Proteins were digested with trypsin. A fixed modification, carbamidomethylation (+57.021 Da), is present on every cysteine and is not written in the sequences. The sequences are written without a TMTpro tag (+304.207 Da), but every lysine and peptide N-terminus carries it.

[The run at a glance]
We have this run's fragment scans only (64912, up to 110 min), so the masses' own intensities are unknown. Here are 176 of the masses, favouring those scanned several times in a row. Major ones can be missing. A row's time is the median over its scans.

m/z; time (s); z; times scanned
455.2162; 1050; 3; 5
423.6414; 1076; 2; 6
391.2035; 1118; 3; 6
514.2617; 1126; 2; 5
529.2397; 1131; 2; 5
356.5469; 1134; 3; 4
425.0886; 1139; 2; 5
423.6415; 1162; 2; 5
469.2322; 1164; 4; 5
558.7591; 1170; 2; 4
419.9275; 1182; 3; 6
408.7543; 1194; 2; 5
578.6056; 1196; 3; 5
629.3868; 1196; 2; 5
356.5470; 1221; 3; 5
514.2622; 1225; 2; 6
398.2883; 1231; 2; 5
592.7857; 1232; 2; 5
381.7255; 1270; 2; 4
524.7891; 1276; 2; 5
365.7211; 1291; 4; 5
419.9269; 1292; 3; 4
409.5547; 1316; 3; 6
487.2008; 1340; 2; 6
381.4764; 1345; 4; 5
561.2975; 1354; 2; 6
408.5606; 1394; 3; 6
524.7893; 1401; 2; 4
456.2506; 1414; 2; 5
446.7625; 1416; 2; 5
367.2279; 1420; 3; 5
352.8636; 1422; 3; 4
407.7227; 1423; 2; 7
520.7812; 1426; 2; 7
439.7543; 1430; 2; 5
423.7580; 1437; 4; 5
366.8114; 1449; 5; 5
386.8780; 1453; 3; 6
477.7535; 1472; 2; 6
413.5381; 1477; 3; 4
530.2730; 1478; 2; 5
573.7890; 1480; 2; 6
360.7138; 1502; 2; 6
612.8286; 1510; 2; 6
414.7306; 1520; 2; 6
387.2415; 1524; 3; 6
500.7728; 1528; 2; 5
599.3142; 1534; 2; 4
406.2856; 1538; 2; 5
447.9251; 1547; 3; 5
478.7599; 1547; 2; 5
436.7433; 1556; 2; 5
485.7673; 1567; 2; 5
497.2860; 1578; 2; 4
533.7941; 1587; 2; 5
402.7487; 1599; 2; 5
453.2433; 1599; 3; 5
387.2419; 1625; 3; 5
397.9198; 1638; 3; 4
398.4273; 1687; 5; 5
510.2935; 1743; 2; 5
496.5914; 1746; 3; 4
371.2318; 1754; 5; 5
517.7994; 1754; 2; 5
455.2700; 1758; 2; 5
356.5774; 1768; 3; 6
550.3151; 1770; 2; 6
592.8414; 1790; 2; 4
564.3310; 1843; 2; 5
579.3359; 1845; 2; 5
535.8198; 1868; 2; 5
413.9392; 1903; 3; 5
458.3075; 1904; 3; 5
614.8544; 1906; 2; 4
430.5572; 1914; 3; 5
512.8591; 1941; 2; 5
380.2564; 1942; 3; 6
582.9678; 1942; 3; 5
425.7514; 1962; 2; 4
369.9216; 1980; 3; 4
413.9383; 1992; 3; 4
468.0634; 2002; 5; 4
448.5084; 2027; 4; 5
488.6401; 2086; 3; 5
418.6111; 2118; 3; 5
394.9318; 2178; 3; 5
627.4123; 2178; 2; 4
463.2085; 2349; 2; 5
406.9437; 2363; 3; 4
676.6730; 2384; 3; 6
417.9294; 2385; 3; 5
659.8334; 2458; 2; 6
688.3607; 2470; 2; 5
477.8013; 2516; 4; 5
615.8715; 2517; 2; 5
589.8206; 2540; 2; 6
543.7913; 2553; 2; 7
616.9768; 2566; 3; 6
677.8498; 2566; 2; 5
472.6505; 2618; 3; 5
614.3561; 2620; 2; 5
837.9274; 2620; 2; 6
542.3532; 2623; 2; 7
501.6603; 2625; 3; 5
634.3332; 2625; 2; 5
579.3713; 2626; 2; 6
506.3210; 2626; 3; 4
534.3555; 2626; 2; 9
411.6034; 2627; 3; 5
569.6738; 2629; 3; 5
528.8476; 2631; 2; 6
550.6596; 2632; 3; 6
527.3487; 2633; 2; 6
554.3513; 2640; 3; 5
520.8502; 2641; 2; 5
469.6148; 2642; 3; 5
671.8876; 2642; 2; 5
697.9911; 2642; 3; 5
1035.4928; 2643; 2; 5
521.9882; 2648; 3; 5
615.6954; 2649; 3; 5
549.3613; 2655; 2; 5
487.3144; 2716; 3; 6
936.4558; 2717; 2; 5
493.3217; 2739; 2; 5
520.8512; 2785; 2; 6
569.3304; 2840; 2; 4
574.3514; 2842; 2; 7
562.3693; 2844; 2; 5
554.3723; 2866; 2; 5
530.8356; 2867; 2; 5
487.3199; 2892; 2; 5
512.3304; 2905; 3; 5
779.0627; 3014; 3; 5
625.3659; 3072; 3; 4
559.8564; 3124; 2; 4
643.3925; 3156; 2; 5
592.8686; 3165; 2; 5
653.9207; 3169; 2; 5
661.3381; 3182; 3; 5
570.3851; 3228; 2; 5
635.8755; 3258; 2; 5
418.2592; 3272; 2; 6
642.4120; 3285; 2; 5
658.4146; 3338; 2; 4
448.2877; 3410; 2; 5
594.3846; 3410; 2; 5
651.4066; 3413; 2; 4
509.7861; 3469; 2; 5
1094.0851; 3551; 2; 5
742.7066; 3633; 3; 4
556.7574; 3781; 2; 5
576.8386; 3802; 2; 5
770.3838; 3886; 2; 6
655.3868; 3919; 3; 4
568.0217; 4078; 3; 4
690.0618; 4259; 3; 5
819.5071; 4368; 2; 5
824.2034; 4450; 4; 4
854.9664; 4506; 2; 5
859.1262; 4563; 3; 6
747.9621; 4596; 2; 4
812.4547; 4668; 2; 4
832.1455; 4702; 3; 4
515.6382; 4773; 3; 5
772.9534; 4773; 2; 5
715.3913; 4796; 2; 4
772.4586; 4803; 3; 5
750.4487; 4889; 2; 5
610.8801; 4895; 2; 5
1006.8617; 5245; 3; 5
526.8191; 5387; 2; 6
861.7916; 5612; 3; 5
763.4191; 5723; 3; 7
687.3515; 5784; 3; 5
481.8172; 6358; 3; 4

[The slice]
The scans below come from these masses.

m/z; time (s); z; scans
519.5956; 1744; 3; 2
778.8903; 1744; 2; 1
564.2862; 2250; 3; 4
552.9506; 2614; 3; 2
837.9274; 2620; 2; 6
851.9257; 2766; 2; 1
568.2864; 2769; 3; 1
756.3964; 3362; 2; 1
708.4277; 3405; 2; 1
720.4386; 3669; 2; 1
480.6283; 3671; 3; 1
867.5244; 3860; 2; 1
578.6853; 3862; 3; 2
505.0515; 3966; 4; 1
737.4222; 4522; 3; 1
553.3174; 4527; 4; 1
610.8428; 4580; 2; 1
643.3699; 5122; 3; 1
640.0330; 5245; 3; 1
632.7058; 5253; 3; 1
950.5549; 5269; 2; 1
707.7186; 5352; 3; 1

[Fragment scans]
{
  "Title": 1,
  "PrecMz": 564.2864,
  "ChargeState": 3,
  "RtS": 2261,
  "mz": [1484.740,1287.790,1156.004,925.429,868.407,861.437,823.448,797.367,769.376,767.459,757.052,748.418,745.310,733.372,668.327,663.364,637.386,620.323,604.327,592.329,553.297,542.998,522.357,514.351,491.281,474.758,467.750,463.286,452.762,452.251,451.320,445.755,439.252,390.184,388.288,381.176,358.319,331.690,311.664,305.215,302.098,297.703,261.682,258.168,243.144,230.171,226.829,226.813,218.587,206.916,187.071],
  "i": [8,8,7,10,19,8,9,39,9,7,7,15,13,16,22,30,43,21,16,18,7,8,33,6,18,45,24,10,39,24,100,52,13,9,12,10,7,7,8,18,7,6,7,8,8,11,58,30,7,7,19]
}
Candidates, best first:
1) M(+15.99)TDEAGEDAK - almost certain
Fragment matches:
451.320,y1
522.357,y2
261.682,y2²⁺
637.386,y3
823.448,y5
452.251,b1
553.297,b2
668.327,b3
797.367,b4
868.407,b5
925.429,b6
748.418,y4-H2O
604.327,b3-CH4SO
733.372,b4-CH4SO
769.376,a4
302.098,GED internal
305.215,whole tag

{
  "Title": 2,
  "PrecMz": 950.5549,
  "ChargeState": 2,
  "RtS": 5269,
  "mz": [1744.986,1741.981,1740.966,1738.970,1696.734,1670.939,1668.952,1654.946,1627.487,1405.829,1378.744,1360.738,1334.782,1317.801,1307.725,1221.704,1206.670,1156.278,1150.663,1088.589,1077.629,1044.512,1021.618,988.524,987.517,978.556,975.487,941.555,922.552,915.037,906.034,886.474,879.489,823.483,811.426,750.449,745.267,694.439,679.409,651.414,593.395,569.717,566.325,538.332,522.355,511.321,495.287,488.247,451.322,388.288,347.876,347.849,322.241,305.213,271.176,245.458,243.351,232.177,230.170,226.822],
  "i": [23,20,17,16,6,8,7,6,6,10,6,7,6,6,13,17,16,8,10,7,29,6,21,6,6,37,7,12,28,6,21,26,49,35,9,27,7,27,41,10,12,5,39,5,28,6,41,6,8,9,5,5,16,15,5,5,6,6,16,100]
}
Candidates, best first:
1) W(+3.99)ALAEVVETAKA - highly likely
Fragment matches:
522.355,y2
593.395,y3
694.439,y4
823.483,y5
922.552,y6
1021.618,y7
511.321,y7²⁺
1150.663,y8
1221.704,y9
1334.782,y10
1405.829,y11
495.287,b1
566.325,b2
679.409,b3
750.449,b4
879.489,b5
978.556,b6
1077.629,b7
1206.670,b8
1307.725,b9
1378.744,b10
906.034,b11²⁺
1360.738,b10-H2O
538.332,a2
651.414,a3
941.555,parent-H2O²⁺
305.213,whole tag

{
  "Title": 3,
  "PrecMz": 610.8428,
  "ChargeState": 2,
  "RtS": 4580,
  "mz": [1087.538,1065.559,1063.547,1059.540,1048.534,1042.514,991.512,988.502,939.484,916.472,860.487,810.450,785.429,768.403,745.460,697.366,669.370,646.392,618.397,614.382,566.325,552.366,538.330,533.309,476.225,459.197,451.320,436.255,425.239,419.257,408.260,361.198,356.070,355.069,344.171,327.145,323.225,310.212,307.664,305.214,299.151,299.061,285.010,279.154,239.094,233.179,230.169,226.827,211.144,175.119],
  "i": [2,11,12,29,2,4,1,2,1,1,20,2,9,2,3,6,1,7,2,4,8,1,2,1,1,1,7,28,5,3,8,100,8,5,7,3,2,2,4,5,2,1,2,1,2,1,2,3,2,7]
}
Candidates, best first:
1) MPIVDWR - almost certain
Fragment matches:
175.119,y1
361.198,y2
476.225,y3
785.429,y6
436.255,b1
533.309,b2
646.392,b3
745.460,b4
860.487,b5
344.171,y2-NH3
459.197,y3-NH3
768.403,y6-NH3
408.260,a1
618.397,a3
211.144,PI internal
310.212,PIV internal
425.239,PIVD internal
305.214,whole tag

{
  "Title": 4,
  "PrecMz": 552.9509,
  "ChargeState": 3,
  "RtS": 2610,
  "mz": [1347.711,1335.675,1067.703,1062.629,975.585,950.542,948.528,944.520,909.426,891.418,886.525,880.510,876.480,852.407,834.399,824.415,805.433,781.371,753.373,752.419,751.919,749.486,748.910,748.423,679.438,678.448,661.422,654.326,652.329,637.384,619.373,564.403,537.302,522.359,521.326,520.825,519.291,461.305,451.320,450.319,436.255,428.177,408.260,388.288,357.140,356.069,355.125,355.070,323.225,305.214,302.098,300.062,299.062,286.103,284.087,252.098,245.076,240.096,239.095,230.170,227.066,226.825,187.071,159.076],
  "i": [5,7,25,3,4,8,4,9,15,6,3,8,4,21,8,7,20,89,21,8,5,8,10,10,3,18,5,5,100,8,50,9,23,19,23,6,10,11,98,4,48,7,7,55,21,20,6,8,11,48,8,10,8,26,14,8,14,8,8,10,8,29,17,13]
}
Candidates, best first:
1) MTDEAGED(-18.01)AK - more likely than not
2) MTDEAGE(-18.01)DAK - less likely
Fragment matches under the best match:
451.320,y1
522.359,y2
619.373,y3
748.423,y4
805.433,y5
876.480,y6
436.255,b1
537.302,b2
652.329,b3
781.371,b4
852.407,b5
909.426,b6
519.291,b2-H2O
834.399,b5-H2O
891.418,b6-H2O
408.260,a1
753.373,a4
824.415,a5
159.076,GE-CO internal
187.071,GE internal
227.066,ED(-18.01) internal
245.076,DE internal
284.087,GED(-18.01) internal
355.125,AGED(-18.01) internal
305.214,whole tag

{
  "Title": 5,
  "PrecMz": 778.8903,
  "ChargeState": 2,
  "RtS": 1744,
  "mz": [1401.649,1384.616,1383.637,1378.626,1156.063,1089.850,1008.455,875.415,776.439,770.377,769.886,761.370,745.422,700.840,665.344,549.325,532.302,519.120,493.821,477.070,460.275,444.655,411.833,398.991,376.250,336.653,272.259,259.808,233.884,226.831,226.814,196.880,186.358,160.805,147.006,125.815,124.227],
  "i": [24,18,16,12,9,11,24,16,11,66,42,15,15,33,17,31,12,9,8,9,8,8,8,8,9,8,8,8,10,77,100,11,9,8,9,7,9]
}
Candidates, best first:
1) ASSDNNDFRAR - highly likely
Fragment matches:
549.325,y4
376.250,b1
665.344,b4
1008.455,b7
532.302,b3-H2O
761.370,b5-H2O
875.415,b6-H2O
769.886,parent-H2O²⁺
770.377,parent-NH3²⁺

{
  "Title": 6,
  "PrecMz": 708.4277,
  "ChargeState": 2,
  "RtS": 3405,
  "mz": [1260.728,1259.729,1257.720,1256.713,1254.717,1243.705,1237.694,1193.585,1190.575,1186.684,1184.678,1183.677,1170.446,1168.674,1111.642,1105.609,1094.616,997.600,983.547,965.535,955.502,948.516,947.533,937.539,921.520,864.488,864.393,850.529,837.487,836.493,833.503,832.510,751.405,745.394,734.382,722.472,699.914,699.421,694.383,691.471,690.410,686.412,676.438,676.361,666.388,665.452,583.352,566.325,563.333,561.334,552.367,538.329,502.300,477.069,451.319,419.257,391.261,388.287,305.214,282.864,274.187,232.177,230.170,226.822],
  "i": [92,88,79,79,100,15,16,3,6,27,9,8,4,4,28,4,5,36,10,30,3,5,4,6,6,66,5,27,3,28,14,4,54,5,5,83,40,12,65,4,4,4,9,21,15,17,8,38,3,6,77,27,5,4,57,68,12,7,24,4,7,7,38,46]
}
Candidates, best first:
1) NFQGITK - almost certain
Fragment matches:
451.319,y1
552.367,y2
665.452,y3
722.472,y4
850.529,y5
997.600,y6
419.257,b1
566.325,b2
694.383,b3
751.405,b4
864.488,b5
965.535,b6
833.503,y5-NH3
734.382,b4-NH3
947.533,b6-H2O
948.516,b6-NH3
391.261,a1
538.329,a2
666.388,a3
836.493,a5
937.539,a6
699.421,parent-H2O²⁺
699.914,parent-NH3²⁺
305.214,whole tag

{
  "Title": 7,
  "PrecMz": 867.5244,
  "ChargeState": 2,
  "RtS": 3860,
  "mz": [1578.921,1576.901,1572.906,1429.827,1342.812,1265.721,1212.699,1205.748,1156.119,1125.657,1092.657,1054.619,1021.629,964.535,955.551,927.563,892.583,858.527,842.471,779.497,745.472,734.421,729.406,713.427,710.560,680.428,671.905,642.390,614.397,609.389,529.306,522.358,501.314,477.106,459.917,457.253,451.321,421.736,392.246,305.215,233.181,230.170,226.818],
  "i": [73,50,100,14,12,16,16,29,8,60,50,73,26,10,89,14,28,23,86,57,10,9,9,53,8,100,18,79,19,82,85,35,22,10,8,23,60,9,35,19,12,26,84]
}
Candidates, best first:
1) SHLAELVASAK - almost certain
Fragment matches:
451.321,y1
522.358,y2
609.389,y3
680.428,y4
779.497,y5
892.583,y6
1021.629,y7
1092.657,y8
1205.748,y9
1342.812,y10
671.905,y10²⁺
392.246,b1
529.306,b2
642.390,b3
713.427,b4
842.471,b5
421.736,b5²⁺
955.551,b6
1054.619,b7
1125.657,b8
1212.699,b9
1265.721,b10-H2O
501.314,a2
614.397,a3
927.563,a6
858.527,parent-H2O²⁺
305.215,whole tag

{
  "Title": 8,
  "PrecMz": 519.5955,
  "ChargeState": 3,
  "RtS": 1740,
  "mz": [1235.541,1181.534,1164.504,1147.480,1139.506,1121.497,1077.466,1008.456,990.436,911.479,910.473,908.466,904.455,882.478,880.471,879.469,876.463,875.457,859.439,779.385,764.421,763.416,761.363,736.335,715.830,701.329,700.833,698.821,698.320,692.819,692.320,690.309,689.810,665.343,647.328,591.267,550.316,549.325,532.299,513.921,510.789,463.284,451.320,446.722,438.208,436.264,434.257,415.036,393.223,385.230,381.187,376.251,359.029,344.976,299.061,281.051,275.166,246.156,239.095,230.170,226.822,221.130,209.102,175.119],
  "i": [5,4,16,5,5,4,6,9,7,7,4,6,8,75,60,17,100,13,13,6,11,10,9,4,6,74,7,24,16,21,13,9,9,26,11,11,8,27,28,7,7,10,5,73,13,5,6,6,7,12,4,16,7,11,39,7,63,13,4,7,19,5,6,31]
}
The same neutral mass as scan 5, at another charge and at about the same time. The peaks in common include that scan's b1, b4, b7 and y4.
Candidates, best first:
1) ASSDNNDFRAR - almost certain
Fragment matches:
175.119,y1
246.156,y2
549.325,y4
275.166,y4²⁺
446.722,y7²⁺
1181.534,y10
591.267,y10²⁺
376.251,b1
463.284,b2
550.316,b3
665.343,b4
779.385,b5
1008.456,b7
385.230,y3-NH3
381.187,y6-NH3²⁺
438.208,y7-NH3²⁺
1077.466,y9-NH3
1164.504,y10-NH3
532.299,b3-H2O
647.328,b4-H2O
990.436,b7-H2O
513.921,parent-NH3³⁺

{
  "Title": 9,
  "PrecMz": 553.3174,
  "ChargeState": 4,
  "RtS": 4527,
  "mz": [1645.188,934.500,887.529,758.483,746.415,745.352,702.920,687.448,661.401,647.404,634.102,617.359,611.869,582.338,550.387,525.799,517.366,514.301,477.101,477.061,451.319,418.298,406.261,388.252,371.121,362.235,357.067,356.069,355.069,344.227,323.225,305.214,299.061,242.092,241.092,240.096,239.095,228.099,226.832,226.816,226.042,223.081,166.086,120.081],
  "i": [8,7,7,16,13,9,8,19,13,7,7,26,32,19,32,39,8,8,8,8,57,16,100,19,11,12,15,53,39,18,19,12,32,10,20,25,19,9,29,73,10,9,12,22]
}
Candidates, best first:
1) TPWGSTIIYEAHVK - almost certain
Fragment matches:
451.319,y1
550.387,y2
687.448,y3
344.227,y3²⁺
758.483,y4
887.529,y5
525.799,y6²⁺
582.338,y7²⁺
406.261,b1
746.415,b4
934.500,b6
661.401,a3
305.214,whole tag

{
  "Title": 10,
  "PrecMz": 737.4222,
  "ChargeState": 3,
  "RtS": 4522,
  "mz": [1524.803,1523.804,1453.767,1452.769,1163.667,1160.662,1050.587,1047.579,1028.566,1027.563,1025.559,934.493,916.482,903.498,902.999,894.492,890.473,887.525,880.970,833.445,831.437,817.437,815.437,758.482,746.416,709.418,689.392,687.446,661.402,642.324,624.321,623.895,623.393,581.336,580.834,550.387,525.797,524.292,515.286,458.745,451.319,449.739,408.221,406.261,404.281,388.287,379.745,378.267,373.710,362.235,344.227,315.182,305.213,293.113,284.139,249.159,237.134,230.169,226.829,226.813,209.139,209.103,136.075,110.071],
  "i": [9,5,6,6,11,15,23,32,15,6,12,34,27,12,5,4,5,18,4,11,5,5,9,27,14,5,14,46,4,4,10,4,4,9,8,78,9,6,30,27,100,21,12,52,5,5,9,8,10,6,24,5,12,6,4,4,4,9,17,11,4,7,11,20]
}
Same neutral mass as scan 9, in a different charge state and at about the same time. Recurring here: that scan's b6, y1, y2, y3, y3²⁺, y4, y5 and y6²⁺.
Candidates, best first:
1) TPWGSTIIYEAHVK - almost certain
Fragment matches:
451.319,y1
550.387,y2
687.446,y3
344.227,y3²⁺
758.482,y4
379.745,y4²⁺
887.525,y5
1050.587,y6
525.797,y6²⁺
1163.667,y7
902.999,y13²⁺
406.261,b1
689.392,b3
746.416,b4
833.445,b5
934.493,b6
1047.579,b7
1160.662,b8
1452.769,b10
1523.804,b11
894.492,y13-NH3²⁺
815.437,b5-H2O
916.482,b6-H2O
378.267,a1
661.402,a3
209.103,AH internal
209.139,HV-CO internal
237.134,HV internal
284.139,PW internal
293.113,YE internal
642.324,PWGSTI internal
110.071,immonium H
136.075,immonium Y
305.213,whole tag
1453.767,b10 isotope

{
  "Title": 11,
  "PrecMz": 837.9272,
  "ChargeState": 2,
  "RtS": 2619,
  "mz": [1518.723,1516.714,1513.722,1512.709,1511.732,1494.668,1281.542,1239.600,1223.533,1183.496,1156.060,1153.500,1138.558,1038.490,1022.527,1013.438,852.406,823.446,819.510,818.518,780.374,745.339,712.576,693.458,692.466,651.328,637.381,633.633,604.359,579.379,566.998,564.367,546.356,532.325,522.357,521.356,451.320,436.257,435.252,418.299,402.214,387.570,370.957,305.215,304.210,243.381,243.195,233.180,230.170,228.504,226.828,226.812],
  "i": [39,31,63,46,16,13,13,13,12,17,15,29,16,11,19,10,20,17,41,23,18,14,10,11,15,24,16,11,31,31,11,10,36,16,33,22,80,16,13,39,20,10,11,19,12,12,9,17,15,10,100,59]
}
Relative to scan 1, this peptide measures about 16.00 Da lighter. Shared peaks include scan 1's y1, y2, y3 and y5. Moved by the same mass: scan 1's b1 to 436.257, b5 to 852.406.
Candidates, best first:
1) MTDEAGEDAK - almost certain
Fragment matches:
451.320,y1
522.357,y2
637.381,y3
823.446,y5
1138.558,y8
1239.600,y9
436.257,b1
852.406,b5
1153.500,b8
305.215,whole tag

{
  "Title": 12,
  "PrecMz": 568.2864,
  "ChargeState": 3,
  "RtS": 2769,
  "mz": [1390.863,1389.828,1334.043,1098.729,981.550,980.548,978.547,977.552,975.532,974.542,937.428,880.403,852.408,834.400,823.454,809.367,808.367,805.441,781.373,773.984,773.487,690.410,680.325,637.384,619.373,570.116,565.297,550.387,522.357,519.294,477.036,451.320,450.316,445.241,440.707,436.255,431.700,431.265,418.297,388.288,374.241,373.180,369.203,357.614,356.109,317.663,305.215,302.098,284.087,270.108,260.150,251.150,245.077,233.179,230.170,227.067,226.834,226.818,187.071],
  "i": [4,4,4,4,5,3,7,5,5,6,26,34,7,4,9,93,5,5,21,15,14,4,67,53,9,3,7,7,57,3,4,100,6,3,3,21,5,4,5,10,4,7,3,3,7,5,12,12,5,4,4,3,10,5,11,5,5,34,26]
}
Relative to scan 11, this peptide measures about 28.00 Da heavier. The peaks in common include scan 11's b1, y1, y2, y3 and y5. Shifted by that mass: that scan's b5 to 880.403.
Candidates, best first:
1) MT(+27.99)DEAGEDAK - highly likely
Fragment matches:
451.320,y1
522.357,y2
637.384,y3
823.454,y5
436.255,b1
565.297,b2
680.325,b3
809.367,b4
880.403,b5
937.428,b6
619.373,y3-H2O
805.441,y5-H2O
781.373,a4
852.408,a5
187.071,GE internal
227.067,T(+27.99)D-H2O internal
245.077,T(+27.99)D internal
284.087,GED-H2O internal
302.098,GED internal
305.215,whole tag

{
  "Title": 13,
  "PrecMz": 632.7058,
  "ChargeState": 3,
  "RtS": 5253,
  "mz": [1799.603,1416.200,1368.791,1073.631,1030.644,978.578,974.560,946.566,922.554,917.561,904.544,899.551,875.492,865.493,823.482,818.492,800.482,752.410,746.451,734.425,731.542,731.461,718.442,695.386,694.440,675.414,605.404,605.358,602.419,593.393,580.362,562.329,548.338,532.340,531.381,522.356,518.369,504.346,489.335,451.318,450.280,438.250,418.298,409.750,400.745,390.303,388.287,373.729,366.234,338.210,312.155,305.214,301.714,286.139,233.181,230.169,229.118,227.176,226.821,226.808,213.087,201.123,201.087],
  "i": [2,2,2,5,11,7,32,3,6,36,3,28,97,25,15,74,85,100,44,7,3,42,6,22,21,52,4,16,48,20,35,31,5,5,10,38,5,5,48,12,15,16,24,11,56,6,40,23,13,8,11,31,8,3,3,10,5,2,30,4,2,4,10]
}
Compared with scan 2, this peptide measures about 4.00 Da lighter. The peaks in common include that scan's y2, y3, y4, y5 and y6. Moved by the same mass: scan 2's b2 to 562.329, b3 to 675.414, b4 to 746.451, b5 to 875.492, b6 to 974.560.
Candidates, best first:
1) WALAEVVETAKA - almost certain
Fragment matches:
522.356,y2
593.393,y3
694.440,y4
823.482,y5
922.554,y6
562.329,b2
675.414,b3
746.451,b4
875.492,b5
974.560,b6
1073.631,b7
504.346,y2-H2O
904.544,y6-H2O
946.566,a6
305.214,whole tag
Likely co-fragmented peptide: IALESVLLGDKE [z=3] - b2 489.335, y2 580.362, b3 602.419, y3 695.386, b4 731.461, y4 752.410, b5 818.492, y5 865.493, b6 917.561, y6 978.578, b7 1030.644

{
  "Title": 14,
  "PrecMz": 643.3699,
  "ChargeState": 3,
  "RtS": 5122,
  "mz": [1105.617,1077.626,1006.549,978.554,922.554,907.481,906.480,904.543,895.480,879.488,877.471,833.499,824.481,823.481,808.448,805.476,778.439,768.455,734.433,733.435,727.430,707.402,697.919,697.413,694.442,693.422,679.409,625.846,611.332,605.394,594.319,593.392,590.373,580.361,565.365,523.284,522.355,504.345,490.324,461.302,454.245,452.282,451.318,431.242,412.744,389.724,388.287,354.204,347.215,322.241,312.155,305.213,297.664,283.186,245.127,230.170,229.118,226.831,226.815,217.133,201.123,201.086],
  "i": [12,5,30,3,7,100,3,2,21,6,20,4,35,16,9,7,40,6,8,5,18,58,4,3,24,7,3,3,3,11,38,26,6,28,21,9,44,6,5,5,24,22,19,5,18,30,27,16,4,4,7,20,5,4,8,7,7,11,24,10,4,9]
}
Relative to scan 13, the neutral mass is about 31.99 Da heavier. Recurring here: scan 13's y2, y3, y4, y5 and y6. Shifted by that mass: that scan's b2 to 594.319, b3 to 707.402, b4 to 778.439, b5 to 907.481, b6 to 1006.549.
Candidates, best first:
1) W(+31.99)ALAEVVETAKA - highly likely
Fragment matches:
522.355,y2
593.392,y3
694.442,y4
823.481,y5
922.554,y6
523.284,b1
594.319,b2
707.402,b3
778.439,b4
907.481,b5
1006.549,b6
1105.617,b7
504.345,y2-H2O
805.476,y5-H2O
904.543,y6-H2O
679.409,a3
879.488,a5
978.554,a6
1077.626,a7
201.086,AE internal
201.123,EV-CO internal
229.118,EV internal
605.394,TAK internal
734.433,ETAK internal
305.213,whole tag

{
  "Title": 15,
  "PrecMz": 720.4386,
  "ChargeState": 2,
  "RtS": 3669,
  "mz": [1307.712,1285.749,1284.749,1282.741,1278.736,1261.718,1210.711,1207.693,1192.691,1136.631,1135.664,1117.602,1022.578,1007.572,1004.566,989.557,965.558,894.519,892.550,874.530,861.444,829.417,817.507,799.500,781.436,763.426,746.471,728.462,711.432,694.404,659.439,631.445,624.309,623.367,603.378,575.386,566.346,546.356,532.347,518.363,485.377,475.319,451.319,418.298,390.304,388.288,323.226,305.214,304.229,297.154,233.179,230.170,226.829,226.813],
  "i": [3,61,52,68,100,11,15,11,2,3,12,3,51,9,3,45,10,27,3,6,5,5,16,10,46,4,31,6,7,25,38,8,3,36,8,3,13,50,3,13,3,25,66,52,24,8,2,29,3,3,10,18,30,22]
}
Candidates, best first:
1) LGALSAGDK - almost certain
Fragment matches:
451.319,y1
566.346,y2
623.367,y3
694.404,y4
781.436,y5
894.519,y6
965.558,y7
1022.578,y8
418.298,b1
475.319,b2
546.356,b3
659.439,b4
746.471,b5
817.507,b6
874.530,b7
989.557,b8
763.426,y5-H2O
1004.566,y8-H2O
728.462,b5-H2O
799.500,b6-H2O
390.304,a1
518.363,a3
631.445,a4
711.432,parent-H2O²⁺
305.214,whole tag

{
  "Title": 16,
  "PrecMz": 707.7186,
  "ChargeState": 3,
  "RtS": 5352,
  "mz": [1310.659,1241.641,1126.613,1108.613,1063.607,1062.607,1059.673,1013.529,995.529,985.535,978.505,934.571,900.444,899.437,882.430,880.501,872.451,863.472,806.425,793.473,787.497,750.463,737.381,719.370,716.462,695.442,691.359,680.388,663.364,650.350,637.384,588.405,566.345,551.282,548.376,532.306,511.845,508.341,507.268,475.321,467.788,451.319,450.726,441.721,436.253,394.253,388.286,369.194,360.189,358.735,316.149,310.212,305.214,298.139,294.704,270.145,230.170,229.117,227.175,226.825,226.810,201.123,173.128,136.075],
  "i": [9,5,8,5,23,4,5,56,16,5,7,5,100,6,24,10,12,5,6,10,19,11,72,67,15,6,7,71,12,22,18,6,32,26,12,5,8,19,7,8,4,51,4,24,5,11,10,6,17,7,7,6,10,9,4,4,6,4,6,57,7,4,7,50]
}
Candidates, best first:
1) MDVSYLLDSLNDK - almost certain
Fragment matches:
451.319,y1
566.345,y2
680.388,y3
793.473,y4
880.501,y5
995.529,y6
1108.613,y7
436.253,b1
551.282,b2
650.350,b3
737.381,b4
900.444,b5
1013.529,b6
1126.613,b7
1241.641,b8
663.364,y3-NH3
863.472,y5-NH3
978.505,y6-NH3
719.370,b4-H2O
882.430,b5-H2O
1310.659,b9-H2O
872.451,a5
985.535,a6
173.128,SL-CO internal
201.123,SL internal
227.175,LL internal
229.117,LD internal
298.139,LDS-H2O internal
316.149,LDS internal
136.075,immonium Y
305.214,whole tag
Likely co-fragmented peptide: LGIQAFEPVLIEGK [z=3] - b2 475.321, y2 508.341, b3 588.405, y3 637.384, b4 716.462, y4 750.463, b5 787.497, b6 934.571, y7 1059.673, b7 1063.607

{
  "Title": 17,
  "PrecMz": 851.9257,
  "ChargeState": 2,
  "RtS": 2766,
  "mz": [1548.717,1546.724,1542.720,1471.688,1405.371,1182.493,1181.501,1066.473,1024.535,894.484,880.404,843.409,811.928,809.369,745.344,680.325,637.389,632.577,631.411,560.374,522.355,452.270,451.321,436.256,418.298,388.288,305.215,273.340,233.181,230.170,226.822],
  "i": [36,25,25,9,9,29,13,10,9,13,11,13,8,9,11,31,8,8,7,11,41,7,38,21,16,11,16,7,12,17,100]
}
Same neutral mass as scan 12, in a different charge state and at about the same time. The peaks in common include scan 12's b1, b3, b4, b5, y1, y2 and y3.
Candidates, best first:
1) MT(+27.99)DEAGEDAK - highly likely
Fragment matches:
451.321,y1
522.355,y2
637.389,y3
894.484,y6
436.256,b1
680.325,b3
809.369,b4
880.404,b5
1066.473,b7
1181.501,b8
843.409,parent-NH3²⁺
305.215,whole tag

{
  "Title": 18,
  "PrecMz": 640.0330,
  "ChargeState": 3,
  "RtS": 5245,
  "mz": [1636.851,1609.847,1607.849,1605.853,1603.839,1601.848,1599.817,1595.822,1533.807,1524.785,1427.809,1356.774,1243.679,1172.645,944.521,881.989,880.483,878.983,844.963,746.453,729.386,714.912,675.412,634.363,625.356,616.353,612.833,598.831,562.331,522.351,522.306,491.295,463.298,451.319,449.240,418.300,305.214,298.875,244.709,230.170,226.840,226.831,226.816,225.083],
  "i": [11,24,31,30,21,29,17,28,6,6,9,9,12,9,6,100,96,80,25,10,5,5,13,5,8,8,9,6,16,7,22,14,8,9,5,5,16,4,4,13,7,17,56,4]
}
Relative to scan 13, this peptide measures about 21.98 Da heavier. Shared peaks include scan 13's b2, b3, b4 and y2. Shifted by that mass: that scan's y6 to 944.521.
Candidates, best first:
1) WALAEVVETAKA, carrying a sodium ion in place of a proton (+21.982 Da) at an undetermined site - highly likely
Fragment matches:
522.351,y2
944.521,y6
522.306,y7²⁺
1172.645,y8
1243.679,y9
1356.774,y10
1427.809,y11
491.295,b1
562.331,b2
675.412,b3
746.453,b4
463.298,a1
634.363,parent-NH3³⁺
305.214,whole tag

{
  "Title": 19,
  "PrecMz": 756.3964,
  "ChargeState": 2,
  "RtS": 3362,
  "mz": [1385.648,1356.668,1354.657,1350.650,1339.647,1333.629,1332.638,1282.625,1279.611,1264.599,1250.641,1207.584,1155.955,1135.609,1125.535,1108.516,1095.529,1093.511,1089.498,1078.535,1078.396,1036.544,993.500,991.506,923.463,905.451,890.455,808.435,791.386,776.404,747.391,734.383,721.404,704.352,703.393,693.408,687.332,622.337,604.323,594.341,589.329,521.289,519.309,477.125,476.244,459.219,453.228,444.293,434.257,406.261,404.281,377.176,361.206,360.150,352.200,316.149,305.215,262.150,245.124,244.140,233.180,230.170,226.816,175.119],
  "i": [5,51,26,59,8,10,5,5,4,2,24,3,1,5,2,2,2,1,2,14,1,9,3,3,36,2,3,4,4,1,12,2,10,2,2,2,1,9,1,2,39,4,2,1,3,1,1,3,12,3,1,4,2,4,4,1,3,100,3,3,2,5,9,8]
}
Candidates, best first:
1) ESTVSDIVDSR - almost certain
Fragment matches:
175.119,y1
262.150,y2
377.176,y3
476.244,y4
589.329,y5
704.352,y6
791.386,y7
890.455,y8
991.506,y9
1078.535,y10
434.257,b1
521.289,b2
622.337,b3
721.404,b4
808.435,b5
923.463,b6
1036.544,b7
1135.609,b8
1250.641,b9
244.140,y2-H2O
245.124,y2-NH3
360.150,y3-NH3
459.219,y4-NH3
687.332,y6-NH3
604.323,b3-H2O
703.393,b4-H2O
905.451,b6-H2O
406.261,a1
594.341,a3
693.408,a4
747.391,parent-H2O²⁺
316.149,SDI internal
305.215,whole tag

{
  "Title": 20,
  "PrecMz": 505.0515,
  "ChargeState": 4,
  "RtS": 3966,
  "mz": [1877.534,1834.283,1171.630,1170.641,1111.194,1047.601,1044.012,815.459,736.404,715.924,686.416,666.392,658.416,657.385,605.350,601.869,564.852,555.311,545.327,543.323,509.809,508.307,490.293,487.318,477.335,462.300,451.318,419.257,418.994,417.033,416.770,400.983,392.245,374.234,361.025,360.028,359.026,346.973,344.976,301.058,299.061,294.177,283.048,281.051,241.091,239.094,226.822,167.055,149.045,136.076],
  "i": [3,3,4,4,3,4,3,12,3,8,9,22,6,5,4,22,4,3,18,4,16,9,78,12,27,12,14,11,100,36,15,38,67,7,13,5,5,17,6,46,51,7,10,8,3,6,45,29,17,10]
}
Candidates, best first:
1) GGAPVEIAWPQKR - almost certain
Fragment matches:
416.770,y4²⁺
509.809,y5²⁺
545.327,y6²⁺
601.869,y7²⁺
666.392,y8²⁺
715.924,y9²⁺
419.257,b2
490.293,b3
686.416,b5
815.459,b6
657.385,y8-H2O²⁺
462.300,a3
658.416,a5

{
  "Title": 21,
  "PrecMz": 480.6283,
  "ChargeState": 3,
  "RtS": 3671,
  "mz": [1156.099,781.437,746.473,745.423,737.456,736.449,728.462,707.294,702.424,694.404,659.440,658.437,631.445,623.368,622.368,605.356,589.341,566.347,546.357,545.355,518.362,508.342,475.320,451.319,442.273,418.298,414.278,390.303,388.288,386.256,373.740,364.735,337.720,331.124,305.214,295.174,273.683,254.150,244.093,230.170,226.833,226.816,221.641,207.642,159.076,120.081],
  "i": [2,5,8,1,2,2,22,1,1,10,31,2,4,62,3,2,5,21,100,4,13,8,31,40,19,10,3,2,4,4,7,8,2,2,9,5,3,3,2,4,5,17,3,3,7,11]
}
The same neutral mass as scan 15, in a different charge state and at about the same time. Shared peaks include scan 15's b3, b4, b5, y1, y2, y3, y4 and y5.
Candidates, best first:
1) LGALSAGDK - almost certain
Fragment matches:
451.319,y1
566.347,y2
623.368,y3
694.404,y4
781.437,y5
418.298,b1
475.320,b2
546.357,b3
659.440,b4
746.473,b5
605.356,y3-H2O
728.462,b5-H2O
390.303,a1
518.362,a3
631.445,a4
159.076,SA internal
244.093,AGD internal
331.124,SAGD internal
305.214,whole tag

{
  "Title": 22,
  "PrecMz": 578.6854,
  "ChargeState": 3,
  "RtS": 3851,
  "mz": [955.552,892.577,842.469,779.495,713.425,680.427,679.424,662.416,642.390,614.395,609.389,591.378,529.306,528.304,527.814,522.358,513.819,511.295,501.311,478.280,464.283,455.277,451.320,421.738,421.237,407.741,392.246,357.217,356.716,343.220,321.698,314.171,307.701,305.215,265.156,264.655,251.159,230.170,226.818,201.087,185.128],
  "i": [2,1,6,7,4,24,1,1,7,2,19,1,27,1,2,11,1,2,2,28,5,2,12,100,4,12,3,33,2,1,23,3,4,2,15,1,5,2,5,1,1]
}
The same neutral mass as scan 7, in a different charge state and at about the same time. Shared peaks include scan 7's b5²⁺, b6, y1, y2, y3, y4, y5 and y6.
Candidates, best first:
1) SHLAELVASAK - almost certain
Fragment matches:
451.320,y1
522.358,y2
609.389,y3
680.427,y4
779.495,y5
892.577,y6
392.246,b1
529.306,b2
265.156,b2²⁺
642.390,b3
321.698,b3²⁺
713.425,b4
357.217,b4²⁺
842.469,b5
421.738,b5²⁺
955.552,b6
478.280,b6²⁺
527.814,b7²⁺
591.378,y3-H2O
662.416,y4-H2O
511.295,b2-H2O
501.311,a2
614.395,a3
185.128,LA internal
201.087,AE internal
314.171,LAE internal
305.215,whole tag

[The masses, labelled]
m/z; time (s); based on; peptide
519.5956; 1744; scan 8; ASSDNNDFRAR
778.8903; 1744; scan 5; ASSDNNDFRAR
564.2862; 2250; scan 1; M(+15.99)TDEAGEDAK
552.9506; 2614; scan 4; MTDEAGED(-18.01)AK (site uncertain)
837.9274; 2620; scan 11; MTDEAGEDAK
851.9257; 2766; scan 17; MT(+27.99)DEAGEDAK
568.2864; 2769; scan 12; MT(+27.99)DEAGEDAK
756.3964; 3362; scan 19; ESTVSDIVDSR
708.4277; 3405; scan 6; NFQGITK
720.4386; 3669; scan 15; LGALSAGDK
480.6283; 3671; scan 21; LGALSAGDK
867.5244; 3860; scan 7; SHLAELVASAK
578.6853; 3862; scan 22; SHLAELVASAK
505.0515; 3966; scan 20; GGAPVEIAWPQKR
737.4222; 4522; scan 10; TPWGSTIIYEAHVK
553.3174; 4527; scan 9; TPWGSTIIYEAHVK
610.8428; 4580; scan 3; MPIVDWR
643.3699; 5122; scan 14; W(+31.99)ALAEVVETAKA
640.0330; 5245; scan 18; WALAEVVETAKA and a sodium ion in place of a proton (+21.982 Da), position not fixed by the fragments
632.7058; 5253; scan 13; WALAEVVETAKA
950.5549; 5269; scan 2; W(+3.99)ALAEVVETAKA
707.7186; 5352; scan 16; MDVSYLLDSLNDK